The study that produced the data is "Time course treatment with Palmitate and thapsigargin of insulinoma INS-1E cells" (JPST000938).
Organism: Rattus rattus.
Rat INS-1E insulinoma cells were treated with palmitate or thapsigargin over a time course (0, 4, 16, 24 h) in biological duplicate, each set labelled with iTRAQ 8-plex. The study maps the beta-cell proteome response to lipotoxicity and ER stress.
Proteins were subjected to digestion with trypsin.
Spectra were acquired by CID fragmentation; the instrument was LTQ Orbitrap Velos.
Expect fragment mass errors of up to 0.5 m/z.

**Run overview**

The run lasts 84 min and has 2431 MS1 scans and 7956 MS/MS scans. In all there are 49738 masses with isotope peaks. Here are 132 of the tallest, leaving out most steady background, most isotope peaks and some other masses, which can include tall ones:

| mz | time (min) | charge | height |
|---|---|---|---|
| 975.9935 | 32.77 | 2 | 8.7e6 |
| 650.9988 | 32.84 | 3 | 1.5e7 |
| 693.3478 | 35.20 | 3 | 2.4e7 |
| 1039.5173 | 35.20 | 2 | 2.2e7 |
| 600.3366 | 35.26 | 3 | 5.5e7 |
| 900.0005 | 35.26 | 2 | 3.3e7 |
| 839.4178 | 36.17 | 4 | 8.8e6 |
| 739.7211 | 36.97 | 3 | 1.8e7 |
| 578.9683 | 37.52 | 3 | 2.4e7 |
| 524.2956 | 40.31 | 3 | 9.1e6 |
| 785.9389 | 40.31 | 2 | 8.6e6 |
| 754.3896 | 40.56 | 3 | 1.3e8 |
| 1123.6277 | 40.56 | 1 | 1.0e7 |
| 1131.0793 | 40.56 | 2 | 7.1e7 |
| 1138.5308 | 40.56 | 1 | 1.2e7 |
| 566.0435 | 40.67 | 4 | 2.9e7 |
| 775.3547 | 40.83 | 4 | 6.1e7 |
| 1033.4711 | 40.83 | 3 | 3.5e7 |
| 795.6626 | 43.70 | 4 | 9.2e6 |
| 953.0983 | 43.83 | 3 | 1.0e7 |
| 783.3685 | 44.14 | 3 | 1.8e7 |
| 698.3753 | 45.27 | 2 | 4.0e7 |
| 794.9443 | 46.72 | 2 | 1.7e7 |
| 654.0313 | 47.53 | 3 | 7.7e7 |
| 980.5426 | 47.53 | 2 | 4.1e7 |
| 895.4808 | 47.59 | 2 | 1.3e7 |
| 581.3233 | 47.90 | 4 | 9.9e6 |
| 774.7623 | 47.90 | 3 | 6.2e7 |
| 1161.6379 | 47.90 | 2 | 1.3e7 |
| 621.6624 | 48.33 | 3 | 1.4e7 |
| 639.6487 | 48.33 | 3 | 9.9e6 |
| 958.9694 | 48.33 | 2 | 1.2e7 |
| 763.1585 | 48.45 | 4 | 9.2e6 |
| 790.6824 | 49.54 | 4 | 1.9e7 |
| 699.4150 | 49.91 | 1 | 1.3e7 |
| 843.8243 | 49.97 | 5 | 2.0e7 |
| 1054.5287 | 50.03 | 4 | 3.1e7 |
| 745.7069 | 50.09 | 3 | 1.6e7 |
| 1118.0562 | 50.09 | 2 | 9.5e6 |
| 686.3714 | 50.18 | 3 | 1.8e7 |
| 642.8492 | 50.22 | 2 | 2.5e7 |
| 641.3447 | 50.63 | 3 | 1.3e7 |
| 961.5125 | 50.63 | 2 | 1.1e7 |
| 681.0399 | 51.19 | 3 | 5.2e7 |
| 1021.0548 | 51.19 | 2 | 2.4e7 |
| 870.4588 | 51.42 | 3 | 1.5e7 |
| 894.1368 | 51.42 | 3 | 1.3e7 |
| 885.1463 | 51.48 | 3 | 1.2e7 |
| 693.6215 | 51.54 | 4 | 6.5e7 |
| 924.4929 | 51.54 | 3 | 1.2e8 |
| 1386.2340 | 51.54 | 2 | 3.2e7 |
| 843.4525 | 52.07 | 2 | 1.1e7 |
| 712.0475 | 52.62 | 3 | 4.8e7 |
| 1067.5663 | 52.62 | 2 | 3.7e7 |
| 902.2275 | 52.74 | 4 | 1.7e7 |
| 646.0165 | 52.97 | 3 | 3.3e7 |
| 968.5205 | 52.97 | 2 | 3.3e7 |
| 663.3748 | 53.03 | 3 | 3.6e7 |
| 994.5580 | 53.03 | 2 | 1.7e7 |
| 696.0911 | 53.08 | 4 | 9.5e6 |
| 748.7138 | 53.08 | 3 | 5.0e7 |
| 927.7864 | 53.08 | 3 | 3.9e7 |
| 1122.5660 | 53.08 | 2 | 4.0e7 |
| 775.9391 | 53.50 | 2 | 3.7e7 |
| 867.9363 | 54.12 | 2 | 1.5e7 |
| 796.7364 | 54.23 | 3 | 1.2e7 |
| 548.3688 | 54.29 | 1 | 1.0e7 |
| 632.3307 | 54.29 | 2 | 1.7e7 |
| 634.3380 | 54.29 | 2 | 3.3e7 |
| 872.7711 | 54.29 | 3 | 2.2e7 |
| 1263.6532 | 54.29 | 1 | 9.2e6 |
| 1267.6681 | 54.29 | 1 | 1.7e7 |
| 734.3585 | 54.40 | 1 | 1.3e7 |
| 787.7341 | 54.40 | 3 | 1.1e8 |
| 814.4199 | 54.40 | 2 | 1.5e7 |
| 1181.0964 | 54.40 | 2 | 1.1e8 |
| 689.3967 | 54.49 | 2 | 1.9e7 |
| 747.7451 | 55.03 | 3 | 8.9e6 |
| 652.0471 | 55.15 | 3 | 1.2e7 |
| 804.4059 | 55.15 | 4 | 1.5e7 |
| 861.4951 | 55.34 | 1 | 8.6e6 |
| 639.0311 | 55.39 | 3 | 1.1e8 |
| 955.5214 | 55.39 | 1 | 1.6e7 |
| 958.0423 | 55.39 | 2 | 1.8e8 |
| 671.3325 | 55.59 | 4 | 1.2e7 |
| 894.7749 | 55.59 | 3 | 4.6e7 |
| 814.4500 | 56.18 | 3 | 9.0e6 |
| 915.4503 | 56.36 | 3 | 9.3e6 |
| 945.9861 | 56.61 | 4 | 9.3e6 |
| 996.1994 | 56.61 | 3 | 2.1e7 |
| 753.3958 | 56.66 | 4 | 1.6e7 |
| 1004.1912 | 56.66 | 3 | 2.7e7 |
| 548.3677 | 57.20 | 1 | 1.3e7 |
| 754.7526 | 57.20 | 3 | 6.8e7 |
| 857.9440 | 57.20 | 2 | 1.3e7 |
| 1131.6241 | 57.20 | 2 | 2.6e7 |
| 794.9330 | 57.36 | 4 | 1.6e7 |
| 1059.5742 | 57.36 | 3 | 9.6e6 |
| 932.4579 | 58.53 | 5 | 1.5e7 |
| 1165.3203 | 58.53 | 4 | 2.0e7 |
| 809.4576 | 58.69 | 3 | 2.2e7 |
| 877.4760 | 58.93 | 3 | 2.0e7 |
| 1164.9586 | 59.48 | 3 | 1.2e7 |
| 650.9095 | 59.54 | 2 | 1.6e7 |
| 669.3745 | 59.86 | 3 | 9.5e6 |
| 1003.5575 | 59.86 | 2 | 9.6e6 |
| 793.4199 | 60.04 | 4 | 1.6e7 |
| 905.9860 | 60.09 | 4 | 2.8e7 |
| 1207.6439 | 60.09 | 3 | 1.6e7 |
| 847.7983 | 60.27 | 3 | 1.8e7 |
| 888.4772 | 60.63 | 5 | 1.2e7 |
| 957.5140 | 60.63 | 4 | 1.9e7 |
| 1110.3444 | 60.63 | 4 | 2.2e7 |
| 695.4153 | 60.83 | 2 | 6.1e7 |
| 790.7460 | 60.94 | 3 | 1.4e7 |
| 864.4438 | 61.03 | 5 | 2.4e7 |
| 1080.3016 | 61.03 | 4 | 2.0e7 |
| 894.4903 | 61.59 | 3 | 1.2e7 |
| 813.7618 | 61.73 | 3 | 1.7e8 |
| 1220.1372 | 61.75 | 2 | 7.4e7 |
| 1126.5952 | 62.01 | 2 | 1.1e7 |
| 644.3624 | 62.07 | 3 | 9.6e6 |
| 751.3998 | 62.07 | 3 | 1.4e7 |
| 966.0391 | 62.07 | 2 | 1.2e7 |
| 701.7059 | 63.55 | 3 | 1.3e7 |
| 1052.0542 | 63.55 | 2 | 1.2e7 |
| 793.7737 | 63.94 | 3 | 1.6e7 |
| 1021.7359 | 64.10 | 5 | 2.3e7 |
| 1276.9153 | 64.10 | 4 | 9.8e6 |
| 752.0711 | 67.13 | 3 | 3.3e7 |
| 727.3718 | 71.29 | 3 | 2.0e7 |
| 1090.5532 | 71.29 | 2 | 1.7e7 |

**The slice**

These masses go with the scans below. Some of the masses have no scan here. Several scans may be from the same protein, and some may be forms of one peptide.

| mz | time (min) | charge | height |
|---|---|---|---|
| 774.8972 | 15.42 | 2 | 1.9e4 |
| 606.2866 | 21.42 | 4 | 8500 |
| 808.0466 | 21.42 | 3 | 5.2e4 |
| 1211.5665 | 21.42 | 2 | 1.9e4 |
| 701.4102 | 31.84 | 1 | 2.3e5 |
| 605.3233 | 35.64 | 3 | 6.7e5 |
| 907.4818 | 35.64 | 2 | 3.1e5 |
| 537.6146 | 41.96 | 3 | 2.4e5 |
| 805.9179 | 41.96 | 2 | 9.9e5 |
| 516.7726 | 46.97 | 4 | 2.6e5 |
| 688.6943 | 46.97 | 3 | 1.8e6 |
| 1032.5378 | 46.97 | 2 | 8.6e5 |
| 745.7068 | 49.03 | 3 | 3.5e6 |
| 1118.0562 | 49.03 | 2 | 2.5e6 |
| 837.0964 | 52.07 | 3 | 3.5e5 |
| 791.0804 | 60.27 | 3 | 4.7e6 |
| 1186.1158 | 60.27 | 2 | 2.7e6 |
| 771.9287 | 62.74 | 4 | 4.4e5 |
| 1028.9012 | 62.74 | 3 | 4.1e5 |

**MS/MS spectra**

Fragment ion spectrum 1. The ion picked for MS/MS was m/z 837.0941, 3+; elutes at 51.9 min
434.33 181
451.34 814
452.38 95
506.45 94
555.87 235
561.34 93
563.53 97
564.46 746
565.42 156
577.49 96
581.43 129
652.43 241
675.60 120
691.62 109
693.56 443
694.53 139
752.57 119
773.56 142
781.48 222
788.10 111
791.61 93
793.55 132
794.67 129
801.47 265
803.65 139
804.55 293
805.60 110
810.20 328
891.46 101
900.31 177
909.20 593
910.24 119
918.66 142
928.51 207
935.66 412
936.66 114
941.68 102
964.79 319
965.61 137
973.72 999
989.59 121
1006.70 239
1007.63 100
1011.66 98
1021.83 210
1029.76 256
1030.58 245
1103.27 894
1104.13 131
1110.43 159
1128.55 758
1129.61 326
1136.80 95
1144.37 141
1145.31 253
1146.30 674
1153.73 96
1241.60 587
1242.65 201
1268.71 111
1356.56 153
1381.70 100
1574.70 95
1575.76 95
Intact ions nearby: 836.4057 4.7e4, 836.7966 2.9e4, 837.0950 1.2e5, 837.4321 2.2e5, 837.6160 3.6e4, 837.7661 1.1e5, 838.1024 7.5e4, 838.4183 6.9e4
Best candidate: [+304.2054]-EFAEM[+15.9949]TVLDM[+15.9949]ANQELK[+304.2054]
How sure: almost certain, 99%
Annotated peaks: 434.33 (b1); 451.34 (y1); 452.38 (y1+i); 564.46 (y2); 565.42 (y2+i); 577.49 (y7^2); 581.43 (b2); 652.43 (b3); 691.62 (y9^2); 693.56 (y3); 694.53 (y3+i); 752.57 (b10^2); 781.48 (b4); 788.10 (b11^2); 791.61 (y11^2); 804.55 (y4-NH3); 805.60 (y4-NH3+i); 909.20 (b13^2); 928.51 (b5); 935.66 (y5); 936.66 (y5+i); 964.79 (b14-H2O^2 or y14^2); 973.72 (b14^2); 989.59 (y6-NH3); 1006.70 (y6); 1007.63 (y6+i); 1128.55 (b7); 1129.61 (b7+i); 1153.73 (y7); 1241.60 (b8); 1242.65 (b8+i); 1268.71 (y8); 1381.70 (y9); 1574.70 (b11); 1575.76 (b11+i)

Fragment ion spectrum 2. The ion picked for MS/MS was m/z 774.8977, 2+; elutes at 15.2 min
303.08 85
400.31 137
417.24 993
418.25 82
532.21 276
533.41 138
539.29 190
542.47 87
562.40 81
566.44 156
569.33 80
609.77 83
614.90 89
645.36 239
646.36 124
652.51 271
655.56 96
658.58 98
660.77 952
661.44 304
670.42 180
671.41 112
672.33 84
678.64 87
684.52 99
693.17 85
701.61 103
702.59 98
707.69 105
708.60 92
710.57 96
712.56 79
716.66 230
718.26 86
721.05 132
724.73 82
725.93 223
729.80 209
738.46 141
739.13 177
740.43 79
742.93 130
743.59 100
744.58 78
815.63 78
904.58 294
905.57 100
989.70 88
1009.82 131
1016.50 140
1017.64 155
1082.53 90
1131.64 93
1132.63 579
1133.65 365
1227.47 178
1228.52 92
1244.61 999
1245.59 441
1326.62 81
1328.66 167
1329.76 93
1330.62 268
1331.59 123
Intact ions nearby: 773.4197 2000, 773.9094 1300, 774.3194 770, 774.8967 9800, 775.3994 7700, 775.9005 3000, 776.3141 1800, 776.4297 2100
Best candidate: [+42.0106]-ADNEK[+304.2054]LDNQR
How sure: almost certain, 99%
Annotated peaks: 303.08 (y2); 417.24 (y3); 418.25 (y3+i); 532.21 (y4); 645.36 (y5); 646.36 (y5+i); 660.77 (y8^2); 904.58 (b5); 905.57 (b5+i); 1017.64 (b6); 1132.63 (b7); 1133.65 (b7+i)

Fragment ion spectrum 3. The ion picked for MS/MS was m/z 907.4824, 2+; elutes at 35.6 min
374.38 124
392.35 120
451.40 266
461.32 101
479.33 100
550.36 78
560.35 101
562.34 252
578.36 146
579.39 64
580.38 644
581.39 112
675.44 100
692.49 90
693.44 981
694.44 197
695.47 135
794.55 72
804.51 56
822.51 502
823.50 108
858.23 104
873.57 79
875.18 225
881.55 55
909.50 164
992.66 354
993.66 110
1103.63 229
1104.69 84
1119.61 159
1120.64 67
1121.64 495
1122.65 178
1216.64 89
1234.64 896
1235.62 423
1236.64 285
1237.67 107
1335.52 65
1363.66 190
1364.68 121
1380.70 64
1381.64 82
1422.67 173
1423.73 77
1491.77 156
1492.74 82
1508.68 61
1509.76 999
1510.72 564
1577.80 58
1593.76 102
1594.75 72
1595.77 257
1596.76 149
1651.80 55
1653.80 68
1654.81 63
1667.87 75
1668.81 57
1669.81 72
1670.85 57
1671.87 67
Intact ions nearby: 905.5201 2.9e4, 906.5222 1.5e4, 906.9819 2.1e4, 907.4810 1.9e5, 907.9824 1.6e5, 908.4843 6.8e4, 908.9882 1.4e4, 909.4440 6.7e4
Best candidate: [+304.2054]-SSVDESPLDEK[+304.2054]
How sure: almost certain, 99%
Annotated peaks: 392.35 (b1); 451.40 (y1); 461.32 (b2-H2O); 479.33 (b2); 550.36 (a3); 560.35 (b3-H2O); 562.34 (y2-H2O); 578.36 (b3); 579.39 (b3+i); 580.38 (y2); 581.39 (y2+i); 675.44 (b4-H2O); 693.44 (b4); 694.44 (b4+i); 794.55 (a5); 804.51 (b5-H2O); 822.51 (b5); 823.50 (b5+i); 881.55 (a6); 909.50 (b6); 992.66 (y6); 993.66 (y6+i); 1103.63 (y7-H2O); 1104.69 (y7-H2O+i); 1119.61 (b8); 1120.64 (b8+i); 1121.64 (y7); 1122.65 (y7+i); 1216.64 (b9-H2O); 1234.64 (b9); 1235.62 (b9+i); 1236.64 (y8); 1237.67 (y8+i); 1363.66 (b10); 1364.68 (b10+i); 1422.67 (y10); 1423.73 (y10+i)

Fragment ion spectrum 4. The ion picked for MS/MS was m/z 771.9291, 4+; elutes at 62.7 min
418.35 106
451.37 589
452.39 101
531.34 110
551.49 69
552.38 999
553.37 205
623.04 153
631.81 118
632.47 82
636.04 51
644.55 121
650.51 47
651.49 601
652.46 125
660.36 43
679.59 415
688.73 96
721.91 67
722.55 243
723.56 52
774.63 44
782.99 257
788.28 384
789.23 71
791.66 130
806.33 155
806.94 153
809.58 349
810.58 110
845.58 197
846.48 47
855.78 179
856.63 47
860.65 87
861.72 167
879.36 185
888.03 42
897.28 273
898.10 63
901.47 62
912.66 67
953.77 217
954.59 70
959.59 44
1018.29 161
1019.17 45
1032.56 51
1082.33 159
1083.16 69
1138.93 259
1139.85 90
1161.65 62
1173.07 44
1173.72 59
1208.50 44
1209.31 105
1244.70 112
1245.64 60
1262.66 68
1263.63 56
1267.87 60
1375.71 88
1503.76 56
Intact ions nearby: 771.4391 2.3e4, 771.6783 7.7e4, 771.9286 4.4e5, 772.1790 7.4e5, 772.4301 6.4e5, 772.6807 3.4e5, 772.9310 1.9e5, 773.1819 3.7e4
Best candidate: [+304.2054]-LLLESGDETLQAM[+15.9949]ALEQISAVTK[+304.2054]
How sure: almost certain, 99%
Annotated peaks: 418.35 (b1); 451.37 (y1); 452.39 (y1+i); 531.34 (b2); 552.38 (y2); 553.37 (y2+i); 644.55 (b3); 651.49 (y3); 652.46 (y3+i); 722.55 (y4); 723.56 (y4+i); 788.28 (b12^2); 791.66 (y12^2); 809.58 (y5); 810.58 (y5+i); 855.78 (y13^2); 860.65 (b5); 861.72 (b13^2); 888.03 (b14-H2O^2); 897.28 (b14^2); 953.77 (b15^2 or y15-H2O^2); 1018.29 (b16^2 or y16-H2O^2); 1032.56 (b7); 1082.33 (b17^2); 1138.93 (b18^2); 1161.65 (b8); 1244.70 (b9-H2O); 1245.64 (b9-H2O+i); 1262.66 (b9); 1263.63 (b9+i); 1375.71 (b10); 1503.76 (b11)

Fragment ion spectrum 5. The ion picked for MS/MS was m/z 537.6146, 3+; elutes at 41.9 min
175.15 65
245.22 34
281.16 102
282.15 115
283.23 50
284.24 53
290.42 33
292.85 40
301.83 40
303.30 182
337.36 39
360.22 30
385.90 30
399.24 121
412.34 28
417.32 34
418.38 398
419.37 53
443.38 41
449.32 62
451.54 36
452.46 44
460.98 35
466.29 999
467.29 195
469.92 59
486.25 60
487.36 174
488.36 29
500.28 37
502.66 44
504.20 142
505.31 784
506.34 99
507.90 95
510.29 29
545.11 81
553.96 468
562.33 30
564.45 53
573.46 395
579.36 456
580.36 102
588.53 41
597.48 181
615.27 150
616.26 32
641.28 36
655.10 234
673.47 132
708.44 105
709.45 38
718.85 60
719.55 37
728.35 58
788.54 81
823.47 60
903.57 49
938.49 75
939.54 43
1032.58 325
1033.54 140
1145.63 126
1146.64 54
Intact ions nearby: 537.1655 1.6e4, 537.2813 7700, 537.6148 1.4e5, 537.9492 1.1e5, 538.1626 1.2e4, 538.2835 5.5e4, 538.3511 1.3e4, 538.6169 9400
Best candidate: [+304.2054]-LSPADDELYQR
How sure: almost certain, 99%
Annotated peaks: 175.15 (y1); 303.30 (y2); 385.90 (b5-H2O^2); 412.34 (y6^2); 418.38 (b1); 419.37 (b1+i); 443.38 (b6-H2O^2); 449.32 (y3-NH3); 452.46 (b6^2); 466.29 (y3); 467.29 (y3+i); 469.92 (y7^2); 487.36 (b2-H2O); 488.36 (b2-H2O+i); 505.31 (y8^2 or b2); 507.90 (b7-H2O^2); 553.96 (y9^2); 562.33 (y4-NH3); 564.45 (b8-H2O^2); 573.46 (b8^2); 579.36 (y4); 580.36 (y4+i); 597.48 (y10^2); 655.10 (b9^2); 673.47 (b4); 708.44 (y5); 709.45 (y5+i); 788.54 (b5); 823.47 (y6); 903.57 (b6); 938.49 (y7); 939.54 (y7+i); 1032.58 (b7); 1033.54 (b7+i); 1145.63 (b8); 1146.64 (b8+i)

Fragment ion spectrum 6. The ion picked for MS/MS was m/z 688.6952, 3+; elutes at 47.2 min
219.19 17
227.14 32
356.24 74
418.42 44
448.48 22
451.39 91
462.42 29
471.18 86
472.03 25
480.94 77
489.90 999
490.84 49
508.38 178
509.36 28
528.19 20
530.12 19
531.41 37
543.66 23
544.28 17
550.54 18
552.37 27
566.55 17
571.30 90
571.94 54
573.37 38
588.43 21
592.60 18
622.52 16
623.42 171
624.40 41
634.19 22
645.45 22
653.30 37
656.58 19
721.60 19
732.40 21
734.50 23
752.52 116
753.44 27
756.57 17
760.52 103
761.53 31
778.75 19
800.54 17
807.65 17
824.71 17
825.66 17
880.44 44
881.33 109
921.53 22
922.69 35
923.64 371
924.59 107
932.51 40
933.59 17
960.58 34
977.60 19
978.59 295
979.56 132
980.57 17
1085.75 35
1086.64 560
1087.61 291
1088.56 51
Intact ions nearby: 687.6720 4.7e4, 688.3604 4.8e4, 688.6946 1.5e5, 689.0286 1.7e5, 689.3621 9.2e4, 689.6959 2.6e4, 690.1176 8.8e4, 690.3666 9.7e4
Best candidate: [+304.2054]-IINDYYPEEDGK[+304.2054]
How sure: almost certain, 99%
Annotated peaks: 418.42 (b1); 451.39 (y1); 489.90 (y6^2); 508.38 (y2); 509.36 (y2+i); 531.41 (b2); 571.30 (y7^2); 623.42 (y3); 624.40 (y3+i); 645.45 (b3); 734.50 (y4-H2O); 752.52 (y4); 753.44 (y4+i); 760.52 (b4); 761.53 (b4+i); 881.33 (y5); 923.64 (b5); 924.59 (b5+i); 960.58 (y6-H2O); 978.59 (y6); 979.56 (y6+i); 1086.64 (b6); 1087.61 (b6+i)

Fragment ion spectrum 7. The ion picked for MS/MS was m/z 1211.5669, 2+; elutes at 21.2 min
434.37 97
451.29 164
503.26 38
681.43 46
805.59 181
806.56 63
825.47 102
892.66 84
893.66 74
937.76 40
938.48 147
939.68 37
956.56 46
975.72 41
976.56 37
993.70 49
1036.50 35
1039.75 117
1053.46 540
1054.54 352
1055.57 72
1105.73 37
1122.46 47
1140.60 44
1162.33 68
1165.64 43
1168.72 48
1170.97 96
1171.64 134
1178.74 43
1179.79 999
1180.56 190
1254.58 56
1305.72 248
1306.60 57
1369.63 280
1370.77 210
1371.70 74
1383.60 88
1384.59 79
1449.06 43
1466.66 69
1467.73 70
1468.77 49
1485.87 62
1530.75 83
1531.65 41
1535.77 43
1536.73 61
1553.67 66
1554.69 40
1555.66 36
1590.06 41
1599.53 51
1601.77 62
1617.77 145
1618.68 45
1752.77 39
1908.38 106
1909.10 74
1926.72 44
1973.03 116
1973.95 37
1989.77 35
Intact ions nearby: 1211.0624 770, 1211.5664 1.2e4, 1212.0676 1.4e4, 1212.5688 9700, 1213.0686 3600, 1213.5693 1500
Best candidate: [+304.2054]-EC[+57.0215]SSGLDSNEM[+15.9949]SPQEK[+304.2054]
How sure: almost certain, 99%
Annotated peaks: 434.37 (b1); 451.29 (y1); 681.43 (b3); 805.59 (y4); 806.56 (y4+i); 825.47 (b5); 892.66 (y5); 938.48 (b6); 939.68 (b6+i); 1039.75 (y6); 1053.46 (b7); 1054.54 (b7+i); 1122.46 (b8-H2O); 1140.60 (b8); 1168.72 (y7); 1254.58 (b9); 1369.63 (y9); 1370.77 (y9+i); 1383.60 (b10); 1384.59 (b10+i); 1466.66 (y10-H2O); 1467.73 (y10-NH3); 1468.77 (y10-NH3+i); 1530.75 (b11); 1531.65 (b11+i); 1617.77 (b12); 1618.68 (b12+i)

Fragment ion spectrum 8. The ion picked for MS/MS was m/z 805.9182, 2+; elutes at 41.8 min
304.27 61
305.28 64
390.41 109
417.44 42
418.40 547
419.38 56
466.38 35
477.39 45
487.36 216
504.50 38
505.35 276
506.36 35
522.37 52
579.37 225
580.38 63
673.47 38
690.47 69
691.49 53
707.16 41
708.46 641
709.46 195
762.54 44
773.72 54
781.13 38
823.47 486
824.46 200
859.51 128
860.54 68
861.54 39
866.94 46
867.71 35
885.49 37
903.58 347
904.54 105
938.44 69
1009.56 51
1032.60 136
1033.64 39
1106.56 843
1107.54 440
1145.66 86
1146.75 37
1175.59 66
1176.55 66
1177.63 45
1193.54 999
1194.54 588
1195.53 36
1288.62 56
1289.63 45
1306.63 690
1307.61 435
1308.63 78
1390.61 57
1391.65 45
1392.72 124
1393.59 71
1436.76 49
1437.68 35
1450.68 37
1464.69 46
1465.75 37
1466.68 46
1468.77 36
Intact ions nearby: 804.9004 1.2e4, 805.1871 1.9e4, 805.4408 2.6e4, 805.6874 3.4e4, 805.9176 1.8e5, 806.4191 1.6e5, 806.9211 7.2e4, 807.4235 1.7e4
The same neutral mass as scan 5, in a different charge state and at about the same time. The peaks in common include that scan's b6, b7, b8, y3, y4, y5, y6 and y7.
Best candidate: [+304.2054]-LSPADDELYQR
How sure: almost certain, 99%
Annotated peaks: 390.41 (a1); 418.40 (b1); 419.38 (b1+i); 466.38 (y3); 477.39 (a2); 487.36 (b2-H2O); 505.35 (b2); 506.36 (b2+i); 579.37 (y4); 580.38 (y4+i); 673.47 (b4); 690.47 (y5-H2O); 708.46 (y5); 709.46 (y5+i); 823.47 (y6); 824.46 (y6+i); 885.49 (b6-H2O); 903.58 (b6); 904.54 (b6+i); 938.44 (y7); 1009.56 (y8); 1032.60 (b7); 1033.64 (b7+i); 1106.56 (y9); 1107.54 (y9+i); 1145.66 (b8); 1146.75 (b8+i); 1175.59 (y10-H2O); 1176.55 (y10-NH3); 1177.63 (y10-NH3+i); 1193.54 (y10); 1194.54 (y10+i); 1436.76 (b10); 1437.68 (b10+i)

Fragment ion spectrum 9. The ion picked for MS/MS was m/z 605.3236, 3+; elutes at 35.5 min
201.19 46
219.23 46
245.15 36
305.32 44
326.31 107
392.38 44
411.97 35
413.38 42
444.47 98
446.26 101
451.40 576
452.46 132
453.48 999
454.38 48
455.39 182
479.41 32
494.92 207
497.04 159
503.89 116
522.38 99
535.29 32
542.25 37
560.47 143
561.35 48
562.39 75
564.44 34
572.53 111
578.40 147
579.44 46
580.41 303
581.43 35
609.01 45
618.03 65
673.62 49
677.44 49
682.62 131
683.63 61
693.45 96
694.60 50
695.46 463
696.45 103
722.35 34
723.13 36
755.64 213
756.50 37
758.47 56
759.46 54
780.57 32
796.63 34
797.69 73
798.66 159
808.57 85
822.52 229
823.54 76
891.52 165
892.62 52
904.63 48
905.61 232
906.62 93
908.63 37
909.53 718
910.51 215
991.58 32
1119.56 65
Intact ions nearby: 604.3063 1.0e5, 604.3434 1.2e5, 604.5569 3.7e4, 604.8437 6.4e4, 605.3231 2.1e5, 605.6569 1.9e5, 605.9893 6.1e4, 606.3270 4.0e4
Same neutral mass as scan 3, at another charge and at about the same time. Shared peaks include that scan's b2, b3, b4, b5, b6, b8, y1 and y2.
Best candidate: [+304.2054]-SSVDESPLDEK[+304.2054]
How sure: almost certain, 99%
Annotated peaks: 392.38 (b1); 411.97 (b5^2); 444.47 (y5-H2O^2); 446.26 (b6-H2O^2); 451.40 (y1); 452.46 (y1+i); 453.48 (y5^2); 455.39 (b6^2); 479.41 (b2); 494.92 (b7-H2O^2); 497.04 (y6^2); 503.89 (b7^2); 560.47 (b8^2 or b3-H2O); 562.39 (y2-H2O); 578.40 (b3); 579.44 (b3+i); 580.41 (y2); 581.43 (y2+i); 609.01 (b9-H2O^2); 618.03 (b9^2); 677.44 (y3-H2O); 682.62 (b10^2); 693.45 (b4); 694.60 (b4+i); 695.46 (y3); 696.45 (y3+i); 808.57 (y4); 822.52 (b5); 823.54 (b5+i); 891.52 (b6-H2O); 892.62 (b6-H2O+i); 905.61 (y5); 906.62 (y5+i); 909.53 (b6); 910.51 (b6+i); 1119.56 (b8)

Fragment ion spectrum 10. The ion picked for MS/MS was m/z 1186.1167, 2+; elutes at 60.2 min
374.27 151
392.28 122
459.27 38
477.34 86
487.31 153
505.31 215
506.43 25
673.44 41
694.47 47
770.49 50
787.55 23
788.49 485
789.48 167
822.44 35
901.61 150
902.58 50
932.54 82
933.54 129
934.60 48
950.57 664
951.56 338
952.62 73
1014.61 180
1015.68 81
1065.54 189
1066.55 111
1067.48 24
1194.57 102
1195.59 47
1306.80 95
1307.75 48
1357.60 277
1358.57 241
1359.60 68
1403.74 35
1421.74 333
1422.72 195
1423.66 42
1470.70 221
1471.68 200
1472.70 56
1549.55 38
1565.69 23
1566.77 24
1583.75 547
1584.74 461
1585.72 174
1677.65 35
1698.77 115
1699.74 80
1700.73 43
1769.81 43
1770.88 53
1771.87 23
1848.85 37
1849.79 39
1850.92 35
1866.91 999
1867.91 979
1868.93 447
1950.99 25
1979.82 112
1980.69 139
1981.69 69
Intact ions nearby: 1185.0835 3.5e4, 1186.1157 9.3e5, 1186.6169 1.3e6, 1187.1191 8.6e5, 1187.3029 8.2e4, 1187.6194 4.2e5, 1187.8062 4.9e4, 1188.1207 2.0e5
Best candidate: [+304.2054]-SLPADILYEDQQC[+57.0215]LVFR
How sure: almost certain, 99%
Annotated peaks: 392.28 (b1); 477.34 (a2); 487.31 (b2-H2O); 505.31 (b2); 506.43 (b2+i); 673.44 (b4); 694.47 (y5); 770.49 (b5-H2O); 788.49 (b5); 789.48 (b5+i); 822.44 (y6); 901.61 (b6); 902.58 (b6+i); 932.54 (y7-H2O); 933.54 (y7-NH3); 934.60 (y7-NH3+i); 950.57 (y7); 951.56 (y7+i); 1014.61 (b7); 1015.68 (b7+i); 1065.54 (y8); 1066.55 (y8+i); 1194.57 (y9); 1195.59 (y9+i); 1306.80 (b9); 1307.75 (b9+i); 1357.60 (y10); 1358.57 (y10+i); 1403.74 (b10-H2O); 1421.74 (b10); 1422.72 (b10+i); 1470.70 (y11); 1471.68 (y11+i); 1565.69 (y12-H2O); 1566.77 (y12-NH3); 1583.75 (y12); 1584.74 (y12+i); 1698.77 (y13); 1699.74 (y13+i); 1769.81 (y14); 1770.88 (y14+i); 1848.85 (y15-H2O); 1866.91 (y15); 1867.91 (y15+i); 1950.99 (b14); 1979.82 (y16); 1980.69 (y16+i)

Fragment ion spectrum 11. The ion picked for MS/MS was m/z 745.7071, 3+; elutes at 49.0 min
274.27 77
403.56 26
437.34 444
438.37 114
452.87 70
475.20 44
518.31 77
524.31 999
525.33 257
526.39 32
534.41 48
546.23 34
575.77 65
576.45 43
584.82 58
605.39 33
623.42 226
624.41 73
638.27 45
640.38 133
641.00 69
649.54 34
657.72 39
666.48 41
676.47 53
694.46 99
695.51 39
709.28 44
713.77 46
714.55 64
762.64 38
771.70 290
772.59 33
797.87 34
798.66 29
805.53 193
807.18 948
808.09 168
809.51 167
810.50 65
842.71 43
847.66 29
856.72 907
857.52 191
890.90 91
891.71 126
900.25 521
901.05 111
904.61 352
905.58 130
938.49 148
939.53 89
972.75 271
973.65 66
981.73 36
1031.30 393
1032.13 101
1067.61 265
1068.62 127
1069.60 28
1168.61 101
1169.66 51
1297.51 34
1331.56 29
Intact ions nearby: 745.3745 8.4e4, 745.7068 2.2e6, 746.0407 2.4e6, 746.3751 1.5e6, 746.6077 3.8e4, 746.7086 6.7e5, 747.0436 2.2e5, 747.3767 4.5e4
Best candidate: [+304.2054]-GGVSAEVYTEEDAVSYVR
How sure: almost certain, 99%
Annotated peaks: 274.27 (y2); 437.34 (y3); 438.37 (y3+i); 518.31 (b3); 524.31 (y4); 525.33 (y4+i); 623.42 (y5); 624.41 (y5+i); 640.38 (b10-H2O^2); 649.54 (b10^2); 666.48 (y11^2); 694.46 (y6); 695.51 (y6+i); 771.70 (b12^2 or y13-H2O^2); 805.53 (b6); 807.18 (b13^2); 809.51 (y7); 810.50 (y7+i); 847.66 (b14-H2O^2); 856.72 (b14^2); 890.90 (b15-H2O^2); 900.25 (b15^2); 904.61 (b7); 905.58 (b7+i); 938.49 (y8); 939.53 (y8+i); 972.75 (b16-H2O^2); 981.73 (b16^2); 1031.30 (b17^2); 1067.61 (b8 or y9); 1168.61 (y10); 1169.66 (y10+i); 1331.56 (y11)

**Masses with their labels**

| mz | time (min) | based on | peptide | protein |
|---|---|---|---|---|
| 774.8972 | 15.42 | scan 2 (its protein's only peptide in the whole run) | [+42.0106]-ADNEK[+304.2054]LDNQR | Kpna4 (rests on one peptide) |
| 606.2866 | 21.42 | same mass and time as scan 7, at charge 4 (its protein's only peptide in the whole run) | [+304.2054]-EC[+57.0215]SSGLDSNEM[+15.9949]SPQEK[+304.2054] | Heatr3 (rests on one peptide) |
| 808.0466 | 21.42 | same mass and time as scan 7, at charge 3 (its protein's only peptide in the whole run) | [+304.2054]-EC[+57.0215]SSGLDSNEM[+15.9949]SPQEK[+304.2054] | Heatr3 (rests on one peptide) |
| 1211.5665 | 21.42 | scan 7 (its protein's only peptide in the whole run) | [+304.2054]-EC[+57.0215]SSGLDSNEM[+15.9949]SPQEK[+304.2054] | Heatr3 (rests on one peptide) |
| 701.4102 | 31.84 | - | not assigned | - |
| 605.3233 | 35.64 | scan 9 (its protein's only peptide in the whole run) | [+304.2054]-SSVDESPLDEK[+304.2054] | Akr1c12 (rests on one peptide) |
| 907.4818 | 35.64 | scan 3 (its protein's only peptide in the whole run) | [+304.2054]-SSVDESPLDEK[+304.2054] | Akr1c12 (rests on one peptide) |
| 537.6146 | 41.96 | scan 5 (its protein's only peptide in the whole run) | [+304.2054]-LSPADDELYQR | Ndufaf3 (rests on one peptide) |
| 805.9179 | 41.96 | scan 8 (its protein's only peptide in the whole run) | [+304.2054]-LSPADDELYQR | Ndufaf3 (rests on one peptide) |
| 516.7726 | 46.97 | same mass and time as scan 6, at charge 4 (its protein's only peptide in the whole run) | [+304.2054]-IINDYYPEEDGK[+304.2054] | Eif3b (rests on one peptide) |
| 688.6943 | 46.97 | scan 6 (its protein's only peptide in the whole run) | [+304.2054]-IINDYYPEEDGK[+304.2054] | Eif3b (rests on one peptide) |
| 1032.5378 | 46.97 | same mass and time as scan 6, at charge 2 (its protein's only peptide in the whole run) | [+304.2054]-IINDYYPEEDGK[+304.2054] | Eif3b (rests on one peptide) |
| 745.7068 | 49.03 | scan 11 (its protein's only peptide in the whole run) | [+304.2054]-GGVSAEVYTEEDAVSYVR | Prkar1b (rests on one peptide) |
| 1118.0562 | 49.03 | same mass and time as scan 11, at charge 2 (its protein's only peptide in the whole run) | [+304.2054]-GGVSAEVYTEEDAVSYVR | Prkar1b (rests on one peptide) |
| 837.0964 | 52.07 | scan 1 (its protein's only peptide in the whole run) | [+304.2054]-EFAEM[+15.9949]TVLDM[+15.9949]ANQELK[+304.2054] | Tceanc (rests on one peptide) |
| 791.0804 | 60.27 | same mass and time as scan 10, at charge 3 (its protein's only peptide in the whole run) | [+304.2054]-SLPADILYEDQQC[+57.0215]LVFR | Hint2 (rests on one peptide) |
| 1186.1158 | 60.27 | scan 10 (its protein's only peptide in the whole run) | [+304.2054]-SLPADILYEDQQC[+57.0215]LVFR | Hint2 (rests on one peptide) |
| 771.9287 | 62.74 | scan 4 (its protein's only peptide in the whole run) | [+304.2054]-LLLESGDETLQAM[+15.9949]ALEQISAVTK[+304.2054] | Nbas (rests on one peptide) |
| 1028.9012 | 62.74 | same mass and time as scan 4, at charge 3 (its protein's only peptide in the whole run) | [+304.2054]-LLLESGDETLQAM[+15.9949]ALEQISAVTK[+304.2054] | Nbas (rests on one peptide) |